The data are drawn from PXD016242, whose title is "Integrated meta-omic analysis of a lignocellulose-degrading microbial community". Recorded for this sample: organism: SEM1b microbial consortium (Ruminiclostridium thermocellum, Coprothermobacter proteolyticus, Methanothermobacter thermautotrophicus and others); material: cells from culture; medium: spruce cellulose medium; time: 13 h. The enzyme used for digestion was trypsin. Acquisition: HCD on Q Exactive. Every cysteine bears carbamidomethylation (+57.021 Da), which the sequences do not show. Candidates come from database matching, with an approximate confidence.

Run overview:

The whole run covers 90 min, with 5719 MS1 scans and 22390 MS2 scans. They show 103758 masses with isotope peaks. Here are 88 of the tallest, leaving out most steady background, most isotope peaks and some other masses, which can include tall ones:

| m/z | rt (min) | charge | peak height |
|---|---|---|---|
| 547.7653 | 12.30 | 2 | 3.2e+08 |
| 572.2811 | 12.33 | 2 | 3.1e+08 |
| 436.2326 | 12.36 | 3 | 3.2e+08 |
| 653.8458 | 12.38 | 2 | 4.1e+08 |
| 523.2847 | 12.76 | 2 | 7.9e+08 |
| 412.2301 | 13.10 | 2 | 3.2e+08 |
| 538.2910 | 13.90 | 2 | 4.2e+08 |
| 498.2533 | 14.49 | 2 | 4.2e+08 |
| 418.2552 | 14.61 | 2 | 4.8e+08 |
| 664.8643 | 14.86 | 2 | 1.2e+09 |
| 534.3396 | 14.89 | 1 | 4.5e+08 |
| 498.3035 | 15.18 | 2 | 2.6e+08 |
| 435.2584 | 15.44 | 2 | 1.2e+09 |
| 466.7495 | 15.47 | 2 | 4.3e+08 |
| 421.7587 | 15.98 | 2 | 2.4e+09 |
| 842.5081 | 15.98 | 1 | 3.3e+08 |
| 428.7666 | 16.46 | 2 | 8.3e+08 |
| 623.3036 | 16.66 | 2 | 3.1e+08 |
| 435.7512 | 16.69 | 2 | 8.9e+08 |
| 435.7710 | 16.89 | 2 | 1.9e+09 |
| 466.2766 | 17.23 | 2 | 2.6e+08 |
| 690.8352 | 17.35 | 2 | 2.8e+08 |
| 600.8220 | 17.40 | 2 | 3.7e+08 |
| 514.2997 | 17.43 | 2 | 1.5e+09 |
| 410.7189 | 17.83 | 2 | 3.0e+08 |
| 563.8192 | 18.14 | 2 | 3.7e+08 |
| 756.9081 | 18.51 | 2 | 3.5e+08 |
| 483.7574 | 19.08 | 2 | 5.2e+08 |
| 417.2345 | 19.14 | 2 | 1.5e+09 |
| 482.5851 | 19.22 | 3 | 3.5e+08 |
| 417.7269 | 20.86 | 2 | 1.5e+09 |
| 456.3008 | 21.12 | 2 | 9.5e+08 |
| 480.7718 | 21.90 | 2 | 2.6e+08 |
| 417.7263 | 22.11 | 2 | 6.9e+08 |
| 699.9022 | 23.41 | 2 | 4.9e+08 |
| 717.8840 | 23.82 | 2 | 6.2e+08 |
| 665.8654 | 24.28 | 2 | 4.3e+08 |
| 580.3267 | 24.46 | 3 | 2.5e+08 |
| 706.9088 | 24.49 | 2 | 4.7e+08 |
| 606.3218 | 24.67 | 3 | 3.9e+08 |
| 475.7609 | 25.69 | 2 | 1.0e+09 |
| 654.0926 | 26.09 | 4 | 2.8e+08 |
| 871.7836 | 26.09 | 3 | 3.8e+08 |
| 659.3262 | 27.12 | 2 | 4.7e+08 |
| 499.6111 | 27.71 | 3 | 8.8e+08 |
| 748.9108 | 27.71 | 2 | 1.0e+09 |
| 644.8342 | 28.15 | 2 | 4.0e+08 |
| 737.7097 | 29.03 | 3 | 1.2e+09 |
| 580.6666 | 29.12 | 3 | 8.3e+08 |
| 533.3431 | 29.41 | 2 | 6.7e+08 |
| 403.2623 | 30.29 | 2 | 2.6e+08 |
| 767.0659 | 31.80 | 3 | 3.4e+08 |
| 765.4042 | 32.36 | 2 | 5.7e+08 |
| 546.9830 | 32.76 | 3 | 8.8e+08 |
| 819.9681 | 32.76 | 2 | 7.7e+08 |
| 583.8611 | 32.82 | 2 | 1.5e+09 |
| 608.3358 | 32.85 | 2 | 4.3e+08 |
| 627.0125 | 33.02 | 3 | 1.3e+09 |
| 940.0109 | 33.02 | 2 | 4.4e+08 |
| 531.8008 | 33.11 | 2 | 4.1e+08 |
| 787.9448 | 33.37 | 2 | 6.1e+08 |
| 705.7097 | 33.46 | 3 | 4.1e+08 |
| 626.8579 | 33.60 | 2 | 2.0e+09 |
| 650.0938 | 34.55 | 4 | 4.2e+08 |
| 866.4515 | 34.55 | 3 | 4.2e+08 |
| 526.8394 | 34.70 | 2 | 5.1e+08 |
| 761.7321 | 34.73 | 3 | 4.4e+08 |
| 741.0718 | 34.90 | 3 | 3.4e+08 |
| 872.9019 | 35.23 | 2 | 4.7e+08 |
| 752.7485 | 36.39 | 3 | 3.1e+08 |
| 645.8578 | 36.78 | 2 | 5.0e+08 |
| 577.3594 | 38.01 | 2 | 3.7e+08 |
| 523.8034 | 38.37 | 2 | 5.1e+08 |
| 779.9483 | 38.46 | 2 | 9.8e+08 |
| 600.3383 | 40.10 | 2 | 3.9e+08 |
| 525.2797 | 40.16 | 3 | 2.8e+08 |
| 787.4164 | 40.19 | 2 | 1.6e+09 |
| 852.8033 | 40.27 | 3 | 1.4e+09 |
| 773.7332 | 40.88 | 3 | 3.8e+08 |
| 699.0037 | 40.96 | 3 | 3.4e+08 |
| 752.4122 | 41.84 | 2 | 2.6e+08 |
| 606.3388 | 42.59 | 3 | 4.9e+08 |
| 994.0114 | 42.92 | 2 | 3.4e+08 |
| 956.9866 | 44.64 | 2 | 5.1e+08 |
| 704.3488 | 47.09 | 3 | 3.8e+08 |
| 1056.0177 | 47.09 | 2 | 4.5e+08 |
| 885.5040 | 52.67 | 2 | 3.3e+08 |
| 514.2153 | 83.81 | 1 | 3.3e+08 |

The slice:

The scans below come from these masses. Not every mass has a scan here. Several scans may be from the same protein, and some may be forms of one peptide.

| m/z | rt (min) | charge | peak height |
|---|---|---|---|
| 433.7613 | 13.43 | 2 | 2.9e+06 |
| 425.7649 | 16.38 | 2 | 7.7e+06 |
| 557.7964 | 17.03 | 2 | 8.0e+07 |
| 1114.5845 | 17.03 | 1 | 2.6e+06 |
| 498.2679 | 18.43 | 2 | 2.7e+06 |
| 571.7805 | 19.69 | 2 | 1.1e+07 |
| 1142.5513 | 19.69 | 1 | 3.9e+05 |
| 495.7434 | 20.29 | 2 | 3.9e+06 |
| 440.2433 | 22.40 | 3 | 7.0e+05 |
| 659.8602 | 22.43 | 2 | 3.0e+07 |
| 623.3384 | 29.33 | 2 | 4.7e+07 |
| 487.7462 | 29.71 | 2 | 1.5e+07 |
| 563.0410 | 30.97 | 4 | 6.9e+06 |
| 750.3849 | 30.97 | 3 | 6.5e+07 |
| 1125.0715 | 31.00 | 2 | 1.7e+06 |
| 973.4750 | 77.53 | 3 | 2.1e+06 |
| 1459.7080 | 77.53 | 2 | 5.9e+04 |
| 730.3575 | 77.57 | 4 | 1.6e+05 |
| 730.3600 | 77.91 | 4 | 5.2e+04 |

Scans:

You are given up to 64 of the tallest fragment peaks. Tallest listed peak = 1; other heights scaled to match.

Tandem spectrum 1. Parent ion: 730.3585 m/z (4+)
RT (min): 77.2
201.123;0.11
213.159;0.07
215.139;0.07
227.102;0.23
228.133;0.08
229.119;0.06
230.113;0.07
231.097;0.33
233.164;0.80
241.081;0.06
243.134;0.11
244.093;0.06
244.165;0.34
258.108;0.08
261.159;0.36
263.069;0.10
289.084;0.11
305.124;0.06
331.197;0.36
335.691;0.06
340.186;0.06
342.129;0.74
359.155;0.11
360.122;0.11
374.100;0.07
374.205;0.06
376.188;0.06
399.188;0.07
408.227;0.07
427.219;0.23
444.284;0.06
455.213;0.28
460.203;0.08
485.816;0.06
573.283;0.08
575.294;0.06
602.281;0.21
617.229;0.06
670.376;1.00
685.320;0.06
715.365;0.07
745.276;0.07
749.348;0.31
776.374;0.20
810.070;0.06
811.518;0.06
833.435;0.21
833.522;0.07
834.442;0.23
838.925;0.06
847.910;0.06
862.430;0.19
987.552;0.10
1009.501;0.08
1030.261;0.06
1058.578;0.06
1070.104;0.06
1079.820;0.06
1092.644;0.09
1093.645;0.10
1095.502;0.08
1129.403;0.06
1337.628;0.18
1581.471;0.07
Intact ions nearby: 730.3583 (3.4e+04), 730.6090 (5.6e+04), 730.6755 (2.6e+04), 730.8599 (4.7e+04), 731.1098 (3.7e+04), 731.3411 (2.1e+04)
Peptide matches: {"FLPEDIFFITTQELEDM(+15.99)YPELSPK": 0.99}
Source protein: Aspartate--ammonia ligase (asnA, A3DBI1, Acetivibrio thermocellus)
Assignments:
244.165	y2 +PK
331.197	y3 +S
444.284	y4 +L
670.376	y6 +PE
335.691	y6²⁺
833.435	y7 +Y
1095.502	y9 +DM(+15.99)
1337.628	y11 +LE
261.159	b2 +FL
602.281	b5 +PED
715.365	b6 +I
862.430	b7 +F
1009.501	b8 +F
233.164	a2
834.442	a7
201.123	internal LS
215.139	internal IT
227.102	internal PE
229.119	internal DI
230.113	internal TQ
243.134	internal EL
258.108	internal QE
263.069	internal DM(+15.99)
340.186	internal LPE
342.129	internal PED
359.155	internal TQE
376.188	internal DIF
408.227	internal IFF
427.219	internal PELS
455.213	internal LPED
460.203	internal TTQE
749.348	internal PEDIFF

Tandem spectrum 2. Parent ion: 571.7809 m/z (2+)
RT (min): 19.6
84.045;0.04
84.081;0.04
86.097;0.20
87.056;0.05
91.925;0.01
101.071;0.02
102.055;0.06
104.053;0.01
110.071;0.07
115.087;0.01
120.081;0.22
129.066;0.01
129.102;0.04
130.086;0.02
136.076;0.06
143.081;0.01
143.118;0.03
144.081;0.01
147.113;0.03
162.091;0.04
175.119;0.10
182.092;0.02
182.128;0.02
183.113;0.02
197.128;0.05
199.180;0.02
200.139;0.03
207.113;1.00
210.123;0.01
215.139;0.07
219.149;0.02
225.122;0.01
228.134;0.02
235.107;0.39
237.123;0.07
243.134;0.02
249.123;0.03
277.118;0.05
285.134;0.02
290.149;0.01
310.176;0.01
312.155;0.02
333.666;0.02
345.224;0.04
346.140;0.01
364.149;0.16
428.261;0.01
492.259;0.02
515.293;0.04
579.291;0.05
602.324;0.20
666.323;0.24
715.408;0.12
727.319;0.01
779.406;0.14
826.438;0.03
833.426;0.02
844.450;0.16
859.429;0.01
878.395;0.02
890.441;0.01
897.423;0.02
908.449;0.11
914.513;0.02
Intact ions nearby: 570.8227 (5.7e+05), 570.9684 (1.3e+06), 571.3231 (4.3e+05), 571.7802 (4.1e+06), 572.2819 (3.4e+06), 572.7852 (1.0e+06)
Peptide matches: {"SFEISSM(+15.99)GIR": 0.99}
Source protein: Aspartate--ammonia ligase (asnA, A3DBI1, Acetivibrio thermocellus)
Assignments:
175.119	y1 +R
345.224	y3 +GI
492.259	y4 +M(+15.99)
579.291	y5 +S
290.149	y5²⁺
666.323	y6 +S
333.666	y6²⁺
779.406	y7 +I
908.449	y8 +E
235.107	b2 +SF
364.149	b3 +E
428.261	y4-CH4SO
515.293	y5-CH4SO
602.324	y6-CH4SO
715.408	y7-CH4SO
844.450	y8-CH4SO
890.441	y8-H2O
346.140	b3-H2O
207.113	a2
215.139	internal EI-CO
225.122	internal EI-H2O
243.134	internal EI
249.123	internal FE-CO
277.118	internal FE
84.045	imm(E-H2O)
86.097	imm(L/I)
102.055	imm(E)
104.053	imm(M)
120.081	imm(F)

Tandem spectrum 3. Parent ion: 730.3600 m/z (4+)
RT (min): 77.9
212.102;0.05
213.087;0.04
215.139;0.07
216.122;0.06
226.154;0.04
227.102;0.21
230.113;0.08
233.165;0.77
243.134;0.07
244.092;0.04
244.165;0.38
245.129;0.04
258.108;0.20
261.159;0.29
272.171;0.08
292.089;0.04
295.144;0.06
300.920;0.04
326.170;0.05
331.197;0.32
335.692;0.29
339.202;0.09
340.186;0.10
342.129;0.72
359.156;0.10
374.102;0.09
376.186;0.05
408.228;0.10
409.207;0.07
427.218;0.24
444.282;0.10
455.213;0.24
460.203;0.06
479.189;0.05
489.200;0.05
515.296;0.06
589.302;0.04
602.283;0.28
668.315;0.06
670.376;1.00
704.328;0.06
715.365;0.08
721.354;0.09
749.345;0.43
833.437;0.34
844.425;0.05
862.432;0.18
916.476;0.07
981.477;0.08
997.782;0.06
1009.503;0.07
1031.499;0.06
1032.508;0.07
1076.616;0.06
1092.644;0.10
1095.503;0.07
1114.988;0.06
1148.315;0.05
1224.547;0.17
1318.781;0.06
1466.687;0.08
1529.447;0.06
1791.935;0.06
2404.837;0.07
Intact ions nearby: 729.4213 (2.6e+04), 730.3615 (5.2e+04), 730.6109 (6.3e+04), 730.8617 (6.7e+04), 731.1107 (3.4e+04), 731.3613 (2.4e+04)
The same precursor as scan 1. Recurring here: scan 1's b8, y2, y3, y4, y6, y6²⁺, y7 and y9.
Peptide matches: {"FLPEDIFFITTQELEDM(+15.99)YPELSPK": 0.99}
Source protein: Aspartate--ammonia ligase (asnA, A3DBI1, Acetivibrio thermocellus)
Assignments:
244.165	y2 +PK
331.197	y3 +S
444.282	y4 +L
670.376	y6 +PE
335.692	y6²⁺
833.437	y7 +Y
1095.503	y9 +DM(+15.99)
1224.547	y10 +E
1466.687	y12 +EL
261.159	b2 +FL
602.283	b5 +PED
715.365	b6 +I
862.432	b7 +F
1009.503	b8 +F
226.154	y2-H2O
916.476	y8-CH4SO
1031.499	y9-CH4SO
844.425	b7-H2O
233.165	a2
212.102	internal TQ-H2O
215.139	internal IT
227.102	internal PE
230.113	internal TQ
243.134	internal EL
258.108	internal QE
295.144	internal FF
340.186	internal LPE
342.129	internal PED
359.156	internal TQE
376.186	internal DIF
408.228	internal IFF
427.218	internal PELS
455.213	internal LPED
460.203	internal TTQE
749.345	internal PEDIFF
1032.508	y9-CH4SO 13C

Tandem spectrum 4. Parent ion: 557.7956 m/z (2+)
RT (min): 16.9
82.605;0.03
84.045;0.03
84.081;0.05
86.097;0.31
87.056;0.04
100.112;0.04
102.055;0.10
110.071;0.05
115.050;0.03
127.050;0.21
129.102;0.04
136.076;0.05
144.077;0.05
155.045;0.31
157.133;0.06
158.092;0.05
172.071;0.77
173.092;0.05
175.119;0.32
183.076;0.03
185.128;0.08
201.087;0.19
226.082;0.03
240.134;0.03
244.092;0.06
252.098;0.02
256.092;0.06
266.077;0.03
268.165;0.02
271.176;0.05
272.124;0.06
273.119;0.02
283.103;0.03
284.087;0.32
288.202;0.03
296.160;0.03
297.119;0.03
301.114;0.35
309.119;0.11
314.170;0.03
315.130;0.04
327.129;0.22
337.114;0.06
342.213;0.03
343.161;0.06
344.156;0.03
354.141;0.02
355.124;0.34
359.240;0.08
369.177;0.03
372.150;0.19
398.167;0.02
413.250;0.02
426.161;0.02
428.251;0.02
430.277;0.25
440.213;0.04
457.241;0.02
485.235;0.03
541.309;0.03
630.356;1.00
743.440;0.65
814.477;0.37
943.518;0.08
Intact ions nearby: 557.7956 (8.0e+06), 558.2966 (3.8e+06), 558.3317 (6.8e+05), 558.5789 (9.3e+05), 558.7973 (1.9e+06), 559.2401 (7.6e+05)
Peptide matches: {"GNEAIAEAALR": 0.95, "GNEAIAEAAIR": 0.05}
Source protein: Pyruvate flavodoxin/ferredoxin oxidoreductase domain protein (Cthe_0866, A3DDS1, Acetivibrio thermocellus)
Assignments for the first candidate:
175.119	y1 +R
288.202	y2 +L
359.240	y3 +A
430.277	y4 +A
630.356	y6 +AE
743.440	y7 +I
814.477	y8 +A
943.518	y9 +E
172.071	b2 +GN
301.114	b3 +E
372.150	b4 +A
485.235	b5 +I
158.092	y1-NH3
271.176	y2-NH3
342.213	y3-NH3
413.250	y4-NH3
541.309	y5-H2O
155.045	b2-NH3
283.103	b3-H2O
284.087	b3-NH3
354.141	b4-H2O
355.124	b4-NH3
144.077	a2
273.119	a3
344.156	a4
457.241	a5
157.133	internal AI-CO
173.092	internal EA-CO
183.076	internal EA-H2O
185.128	internal AI
201.087	internal EA
226.082	internal NE-H2O
244.092	internal NE
272.124	internal AEA
296.160	internal EAI-H2O
297.119	internal NEA-H2O
314.170	internal EAI
315.130	internal NEA
343.161	internal AEAA
84.045	imm(E-H2O)
86.097	imm(L/I)
87.056	imm(N)
102.055	imm(E)

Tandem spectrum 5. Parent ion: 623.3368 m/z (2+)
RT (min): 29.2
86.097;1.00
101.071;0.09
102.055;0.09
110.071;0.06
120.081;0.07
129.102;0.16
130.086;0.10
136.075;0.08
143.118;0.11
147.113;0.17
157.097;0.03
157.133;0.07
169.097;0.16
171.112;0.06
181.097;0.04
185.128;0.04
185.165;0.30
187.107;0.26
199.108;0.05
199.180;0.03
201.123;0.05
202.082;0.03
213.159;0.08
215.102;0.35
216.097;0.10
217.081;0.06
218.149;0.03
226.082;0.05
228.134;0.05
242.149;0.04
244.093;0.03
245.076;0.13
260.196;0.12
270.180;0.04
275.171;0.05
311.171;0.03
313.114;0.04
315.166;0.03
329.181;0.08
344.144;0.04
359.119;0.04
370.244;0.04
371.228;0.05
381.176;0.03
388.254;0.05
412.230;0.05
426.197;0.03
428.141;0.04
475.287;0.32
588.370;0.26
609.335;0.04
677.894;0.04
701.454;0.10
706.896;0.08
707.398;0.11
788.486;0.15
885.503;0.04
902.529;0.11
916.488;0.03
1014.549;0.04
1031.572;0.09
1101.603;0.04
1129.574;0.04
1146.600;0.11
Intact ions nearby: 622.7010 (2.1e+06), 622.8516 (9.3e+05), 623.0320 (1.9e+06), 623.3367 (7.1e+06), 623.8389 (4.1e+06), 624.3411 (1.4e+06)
Peptide matches: {"VDENSLLSQLK": 0.99}
Source protein: Aspartate--ammonia ligase (asnA, A3DBI1, Acetivibrio thermocellus)
Assignments:
147.113	y1 +K
260.196	y2 +L
388.254	y3 +Q
475.287	y4 +S
588.370	y5 +L
701.454	y6 +L
788.486	y7 +S
902.529	y8 +N
1031.572	y9 +E
1146.600	y10 +D
215.102	b2 +VD
344.144	b3 +E
129.102	y1-H2O
130.086	y1-NH3
370.244	y3-H2O
371.228	y3-NH3
885.503	y8-NH3
1014.549	y9-NH3
1129.574	y10-NH3
187.107	a2
201.123	internal SL
202.082	internal NS
216.097	internal SQ
217.081	internal DE-CO
226.082	internal EN-H2O
242.149	internal QL
244.093	internal EN
245.076	internal DE
311.171	internal LSQ-H2O
315.166	internal NSL
329.181	internal LSQ
359.119	internal DEN
86.097	imm(L/I)
101.071	imm(Q)
102.055	imm(E)

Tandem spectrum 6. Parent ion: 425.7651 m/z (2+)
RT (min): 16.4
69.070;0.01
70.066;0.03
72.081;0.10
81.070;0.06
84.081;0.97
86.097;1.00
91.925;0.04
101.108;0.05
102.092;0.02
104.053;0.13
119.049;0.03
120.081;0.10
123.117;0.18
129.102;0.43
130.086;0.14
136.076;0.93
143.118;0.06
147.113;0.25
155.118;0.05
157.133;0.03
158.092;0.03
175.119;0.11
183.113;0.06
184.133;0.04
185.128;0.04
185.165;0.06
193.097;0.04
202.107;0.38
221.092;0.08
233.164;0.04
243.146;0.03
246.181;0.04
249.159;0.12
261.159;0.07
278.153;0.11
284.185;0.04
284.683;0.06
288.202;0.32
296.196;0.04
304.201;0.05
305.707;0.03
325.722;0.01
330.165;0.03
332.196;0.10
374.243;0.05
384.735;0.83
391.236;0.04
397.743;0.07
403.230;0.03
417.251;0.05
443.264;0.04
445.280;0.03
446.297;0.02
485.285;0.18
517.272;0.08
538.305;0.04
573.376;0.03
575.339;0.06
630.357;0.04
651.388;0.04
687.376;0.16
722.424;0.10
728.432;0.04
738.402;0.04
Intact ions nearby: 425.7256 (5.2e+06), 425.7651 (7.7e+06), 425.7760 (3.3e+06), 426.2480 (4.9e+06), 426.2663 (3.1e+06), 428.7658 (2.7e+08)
Peptide matches: {"KAIFLMK": 0.99}
Source protein: Aspartate--ammonia ligase (asnA, A3DBI1, Acetivibrio thermocellus)
Assignments:
147.113	y1 +K
278.153	y2 +M
391.236	y3 +L
538.305	y4 +F
651.388	y5 +I
722.424	y6 +A
573.376	b5
129.102	y1-H2O
130.086	y1-NH3
183.113	b2-NH3
296.196	b3-NH3
443.264	b4-NH3
101.108	a1
417.251	p-NH3²⁺
332.196	internal AIF
374.243	internal IFL
445.280	internal AIFL
84.081	imm(K-NH3)
86.097	imm(L/I)
104.053	imm(M)
120.081	imm(F)

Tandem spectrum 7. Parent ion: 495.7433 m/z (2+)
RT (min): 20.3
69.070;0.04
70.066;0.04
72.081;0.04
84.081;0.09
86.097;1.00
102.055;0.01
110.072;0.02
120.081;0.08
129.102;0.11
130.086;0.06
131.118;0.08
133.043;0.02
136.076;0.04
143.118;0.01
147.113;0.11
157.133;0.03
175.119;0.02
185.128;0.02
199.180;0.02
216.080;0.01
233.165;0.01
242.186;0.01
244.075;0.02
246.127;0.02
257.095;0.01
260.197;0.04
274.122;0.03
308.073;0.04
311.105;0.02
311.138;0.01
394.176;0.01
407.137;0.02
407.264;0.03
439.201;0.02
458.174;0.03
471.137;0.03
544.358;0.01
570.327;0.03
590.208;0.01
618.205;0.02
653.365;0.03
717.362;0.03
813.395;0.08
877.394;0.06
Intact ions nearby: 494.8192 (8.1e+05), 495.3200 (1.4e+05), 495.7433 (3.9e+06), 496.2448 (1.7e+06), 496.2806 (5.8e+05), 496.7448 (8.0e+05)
Peptide matches: {"ICM(+15.99)YFLK": 0.99}
Source protein: Aspartate--ammonia ligase (asnA, A3DBI1, Acetivibrio thermocellus)
Assignments:
147.113	y1 +K
260.197	y2 +L
407.264	y3 +F
570.327	y4 +Y
717.362	y5 +M(+15.99)
877.394	y6 +C
439.201	y6²⁺
274.122	b2 +IC
129.102	y1-H2O
130.086	y1-NH3
242.186	y2-H2O
653.365	y5-CH4SO
813.395	y6-CH4SO
246.127	a2
308.073	internal CM(+15.99)
311.105	internal M(+15.99)Y
311.138	internal YF
458.174	internal M(+15.99)YF
471.137	internal CM(+15.99)Y
618.205	internal CM(+15.99)YF
84.081	imm(K-NH3)
86.097	imm(L/I)
120.081	imm(F)
133.043	imm(C(cam))
136.076	imm(Y)

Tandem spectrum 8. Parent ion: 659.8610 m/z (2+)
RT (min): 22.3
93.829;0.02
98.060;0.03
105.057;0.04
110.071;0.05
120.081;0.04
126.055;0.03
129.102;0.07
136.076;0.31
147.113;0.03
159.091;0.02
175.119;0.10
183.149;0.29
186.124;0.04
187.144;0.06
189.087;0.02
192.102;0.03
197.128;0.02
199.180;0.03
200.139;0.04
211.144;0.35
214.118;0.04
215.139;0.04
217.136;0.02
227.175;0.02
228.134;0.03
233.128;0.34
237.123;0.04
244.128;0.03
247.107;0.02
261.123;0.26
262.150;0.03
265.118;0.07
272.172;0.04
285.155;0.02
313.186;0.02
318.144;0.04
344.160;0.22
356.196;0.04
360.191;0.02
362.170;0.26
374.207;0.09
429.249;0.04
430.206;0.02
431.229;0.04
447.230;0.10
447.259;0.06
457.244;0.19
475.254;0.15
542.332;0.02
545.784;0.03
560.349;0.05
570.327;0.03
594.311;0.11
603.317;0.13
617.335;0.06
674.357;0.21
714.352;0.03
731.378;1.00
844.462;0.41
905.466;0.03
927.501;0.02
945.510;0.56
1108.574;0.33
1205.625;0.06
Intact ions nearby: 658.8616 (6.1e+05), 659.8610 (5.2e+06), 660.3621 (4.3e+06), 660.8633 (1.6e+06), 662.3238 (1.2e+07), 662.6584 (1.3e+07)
Peptide matches: {"LPYTIGGGIGQSR": 0.99}
Source protein: Aspartate--ammonia ligase (asnA, A3DBI1, Acetivibrio thermocellus)
Assignments:
175.119	y1 +R
262.150	y2 +S
447.230	y4 +GQ
617.335	y6 +GI
674.357	y7 +G
731.378	y8 +G
844.462	y9 +I
945.510	y10 +T
1108.574	y11 +Y
1205.625	y12 +P
603.317	y12²⁺
211.144	b2 +LP
374.207	b3 +Y
475.254	b4 +T
430.206	y4-NH3
714.352	y8-NH3
927.501	y10-H2O
545.784	y11-H2O²⁺
594.311	y12-H2O²⁺
356.196	b3-H2O
457.244	b4-H2O
570.327	b5-H2O
183.149	a2
447.259	a4
187.144	internal TI-CO
197.128	internal TI-H2O
215.139	internal TI
228.134	internal IGG
233.128	internal PY-CO
237.123	internal YT-CO
247.107	internal YT-H2O
261.123	internal PY
265.118	internal YT
285.155	internal IGGG
344.160	internal PYT-H2O
362.170	internal PYT
136.076	imm(Y)

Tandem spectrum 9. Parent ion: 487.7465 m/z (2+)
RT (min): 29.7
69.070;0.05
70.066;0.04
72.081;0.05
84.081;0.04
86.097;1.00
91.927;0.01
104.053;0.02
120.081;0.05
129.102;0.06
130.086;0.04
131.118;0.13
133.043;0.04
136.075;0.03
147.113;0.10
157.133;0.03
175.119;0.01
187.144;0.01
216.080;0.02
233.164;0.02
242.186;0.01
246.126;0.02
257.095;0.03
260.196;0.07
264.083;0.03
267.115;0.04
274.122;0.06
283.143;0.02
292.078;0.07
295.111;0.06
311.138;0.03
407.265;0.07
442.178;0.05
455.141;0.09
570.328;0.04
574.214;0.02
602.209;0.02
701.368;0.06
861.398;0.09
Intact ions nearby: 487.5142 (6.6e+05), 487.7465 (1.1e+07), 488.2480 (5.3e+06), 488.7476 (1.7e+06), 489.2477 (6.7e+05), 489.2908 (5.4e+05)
Against scan 7, this peptide measures about 15.99 Da lighter. Shared peaks include scan 7's b2, y1, y2, y3 and y4. Moved by the same mass: that scan's y5 to 701.368, y6 to 861.398.
Peptide matches: {"ICMYFLK": 0.99}
Source protein: Aspartate--ammonia ligase (asnA, A3DBI1, Acetivibrio thermocellus)
Assignments:
147.113	y1 +K
260.196	y2 +L
407.265	y3 +F
570.328	y4 +Y
701.368	y5 +M
861.398	y6 +C
274.122	b2 +IC
129.102	y1-H2O
130.086	y1-NH3
242.186	y2-H2O
246.126	a2
264.083	internal CM-CO
267.115	internal MY-CO
283.143	internal YF-CO
292.078	internal CM
295.111	internal MY
311.138	internal YF
442.178	internal MYF
455.141	internal CMY
602.209	internal CMYF
84.081	imm(K-NH3)
86.097	imm(L/I)
104.053	imm(M)
120.081	imm(F)
133.043	imm(C(cam))
136.075	imm(Y)

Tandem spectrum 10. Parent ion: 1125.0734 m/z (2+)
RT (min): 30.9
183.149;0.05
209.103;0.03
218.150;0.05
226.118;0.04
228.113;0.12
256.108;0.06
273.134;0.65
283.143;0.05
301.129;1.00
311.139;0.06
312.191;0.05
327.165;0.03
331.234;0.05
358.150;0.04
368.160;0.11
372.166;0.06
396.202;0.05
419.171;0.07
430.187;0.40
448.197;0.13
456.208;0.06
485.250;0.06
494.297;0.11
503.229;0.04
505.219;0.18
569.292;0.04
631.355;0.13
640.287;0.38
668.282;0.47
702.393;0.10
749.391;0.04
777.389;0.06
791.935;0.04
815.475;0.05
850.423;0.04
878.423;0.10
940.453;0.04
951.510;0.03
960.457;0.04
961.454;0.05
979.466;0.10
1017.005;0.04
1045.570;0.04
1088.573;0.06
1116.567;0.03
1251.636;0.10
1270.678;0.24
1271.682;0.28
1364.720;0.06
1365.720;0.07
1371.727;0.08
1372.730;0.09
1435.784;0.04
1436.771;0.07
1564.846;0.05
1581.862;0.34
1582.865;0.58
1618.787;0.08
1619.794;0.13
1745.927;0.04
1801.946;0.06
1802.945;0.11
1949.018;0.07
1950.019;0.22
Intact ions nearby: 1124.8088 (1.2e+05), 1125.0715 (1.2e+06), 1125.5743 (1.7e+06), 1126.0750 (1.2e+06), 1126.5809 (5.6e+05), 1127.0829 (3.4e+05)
Peptide matches: {"HYFGYPITPQTEIAHYLAK": 0.99}
Source protein: Pyruvate flavodoxin/ferredoxin oxidoreductase domain protein (Cthe_0866, A3DDS1, Acetivibrio thermocellus)
Assignments:
218.150	y2 +AK
331.234	y3 +L
494.297	y4 +Y
631.355	y5 +H
702.393	y6 +A
815.475	y7 +I
1045.570	y9 +TE
1270.678	y11 +PQ
1371.727	y12 +T
1581.862	y14 +PI
1801.946	y16 +GY
1949.018	y17 +F
301.129	b2 +HY
448.197	b3 +F
505.219	b4 +G
668.282	b5 +Y
878.423	b7 +PI
979.466	b8 +T
1618.787	b14
1564.846	y14-NH3
430.187	b3-H2O
961.454	b8-H2O
273.134	a2
640.287	a5
850.423	a7
1116.567	p-NH3²⁺
209.103	internal AH
226.118	internal PQ
283.143	internal YF-CO
311.139	internal YF
312.191	internal PIT
327.165	internal TPQ
368.160	internal YFG
372.166	internal AHY
456.208	internal PQTE
485.250	internal IAHY
569.292	internal PQTEI
1271.682	y11 13C
1372.730	y12 13C
1582.865	y14 13C
1619.794	b14 13C
1802.945	y16 13C

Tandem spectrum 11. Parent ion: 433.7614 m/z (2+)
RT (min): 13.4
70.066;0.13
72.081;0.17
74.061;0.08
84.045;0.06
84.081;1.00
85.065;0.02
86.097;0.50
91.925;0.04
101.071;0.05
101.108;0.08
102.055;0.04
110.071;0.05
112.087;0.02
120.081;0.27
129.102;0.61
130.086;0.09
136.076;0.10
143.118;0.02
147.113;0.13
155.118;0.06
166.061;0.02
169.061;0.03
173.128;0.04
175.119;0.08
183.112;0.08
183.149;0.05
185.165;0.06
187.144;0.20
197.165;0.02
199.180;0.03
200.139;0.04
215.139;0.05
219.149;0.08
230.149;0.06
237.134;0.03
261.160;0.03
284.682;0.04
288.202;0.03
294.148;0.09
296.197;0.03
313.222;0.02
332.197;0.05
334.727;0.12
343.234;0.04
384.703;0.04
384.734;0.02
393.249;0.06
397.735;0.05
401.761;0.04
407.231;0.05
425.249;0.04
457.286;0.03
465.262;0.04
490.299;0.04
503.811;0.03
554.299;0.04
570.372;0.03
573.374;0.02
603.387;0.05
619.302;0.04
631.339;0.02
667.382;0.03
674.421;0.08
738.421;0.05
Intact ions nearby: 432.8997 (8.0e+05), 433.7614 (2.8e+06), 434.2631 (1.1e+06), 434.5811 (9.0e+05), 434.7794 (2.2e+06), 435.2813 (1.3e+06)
Against scan 6, this peptide measures about 15.99 Da heavier. Shared peaks include that scan's b5 and y1. Shifted by that mass: that scan's y2 to 294.148, y3 to 407.231, y4 to 554.299, y5 to 667.382, y6 to 738.421.
Peptide matches: {"KAIFLM(+15.99)K": 0.99}
Source protein: Aspartate--ammonia ligase (asnA, A3DBI1, Acetivibrio thermocellus)
Assignments:
147.113	y1 +K
294.148	y2 +M(+15.99)
407.231	y3 +L
554.299	y4 +F
667.382	y5 +I
738.421	y6 +A
200.139	b2 +KA
313.222	b3 +I
573.374	b5 +FL
129.102	y1-H2O
130.086	y1-NH3
230.149	y2-CH4SO
343.234	y3-CH4SO
490.299	y4-CH4SO
603.387	y5-CH4SO
674.421	y6-CH4SO
183.112	b2-NH3
296.197	b3-NH3
101.108	a1
401.761	p-CH4SO²⁺
425.249	p-NH3²⁺
332.197	internal AIF
84.081	imm(K-NH3)
86.097	imm(L/I)
120.081	imm(F)

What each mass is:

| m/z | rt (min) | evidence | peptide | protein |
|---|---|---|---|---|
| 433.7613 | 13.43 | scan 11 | KAIFLM(+15.99)K | asnA |
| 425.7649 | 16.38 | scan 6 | KAIFLMK | asnA |
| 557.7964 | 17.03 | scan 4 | GNEAIAEAALR | Pyruvate flavodoxin/ferredoxin oxidoreductase domain protein (A3DDS1) |
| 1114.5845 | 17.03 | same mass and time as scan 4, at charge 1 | GNEAIAEAALR | Pyruvate flavodoxin/ferredoxin oxidoreductase domain protein (A3DDS1) |
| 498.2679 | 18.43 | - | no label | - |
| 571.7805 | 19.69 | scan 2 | SFEISSM(+15.99)GIR | asnA |
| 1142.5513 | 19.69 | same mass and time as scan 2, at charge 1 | SFEISSM(+15.99)GIR | asnA |
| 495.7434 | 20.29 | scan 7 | ICM(+15.99)YFLK | asnA |
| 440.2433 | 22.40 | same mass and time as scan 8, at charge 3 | LPYTIGGGIGQSR | asnA |
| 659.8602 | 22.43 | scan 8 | LPYTIGGGIGQSR | asnA |
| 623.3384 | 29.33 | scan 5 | VDENSLLSQLK | asnA |
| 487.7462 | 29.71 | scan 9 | ICMYFLK | asnA |
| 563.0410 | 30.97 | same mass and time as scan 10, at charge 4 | HYFGYPITPQTEIAHYLAK | Pyruvate flavodoxin/ferredoxin oxidoreductase domain protein (A3DDS1) |
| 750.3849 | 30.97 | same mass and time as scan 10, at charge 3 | HYFGYPITPQTEIAHYLAK | Pyruvate flavodoxin/ferredoxin oxidoreductase domain protein (A3DDS1) |
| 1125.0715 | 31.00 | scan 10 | HYFGYPITPQTEIAHYLAK | Pyruvate flavodoxin/ferredoxin oxidoreductase domain protein (A3DDS1) |
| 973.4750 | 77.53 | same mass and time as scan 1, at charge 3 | FLPEDIFFITTQELEDM(+15.99)YPELSPK | asnA |
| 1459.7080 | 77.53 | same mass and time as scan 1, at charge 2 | FLPEDIFFITTQELEDM(+15.99)YPELSPK | asnA |
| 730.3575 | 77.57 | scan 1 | FLPEDIFFITTQELEDM(+15.99)YPELSPK | asnA |
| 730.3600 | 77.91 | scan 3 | FLPEDIFFITTQELEDM(+15.99)YPELSPK | asnA |

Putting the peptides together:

- Scans 1, 2, 3, 5, 6, 7, 8, 9 and 11: 6 peptides of Aspartate--ammonia ligase (asnA, A3DBI1, Acetivibrio thermocellus). These scans cover residues 175-198, 209-215, 252-272 and 293-312 of its 340 residues.
- Scans 4 and 10: 2 peptides of Pyruvate flavodoxin/ferredoxin oxidoreductase domain protein (Cthe_0866, A3DDS1, Acetivibrio thermocellus). These scans cover residues 3-13 and 18-36 of its 346 residues.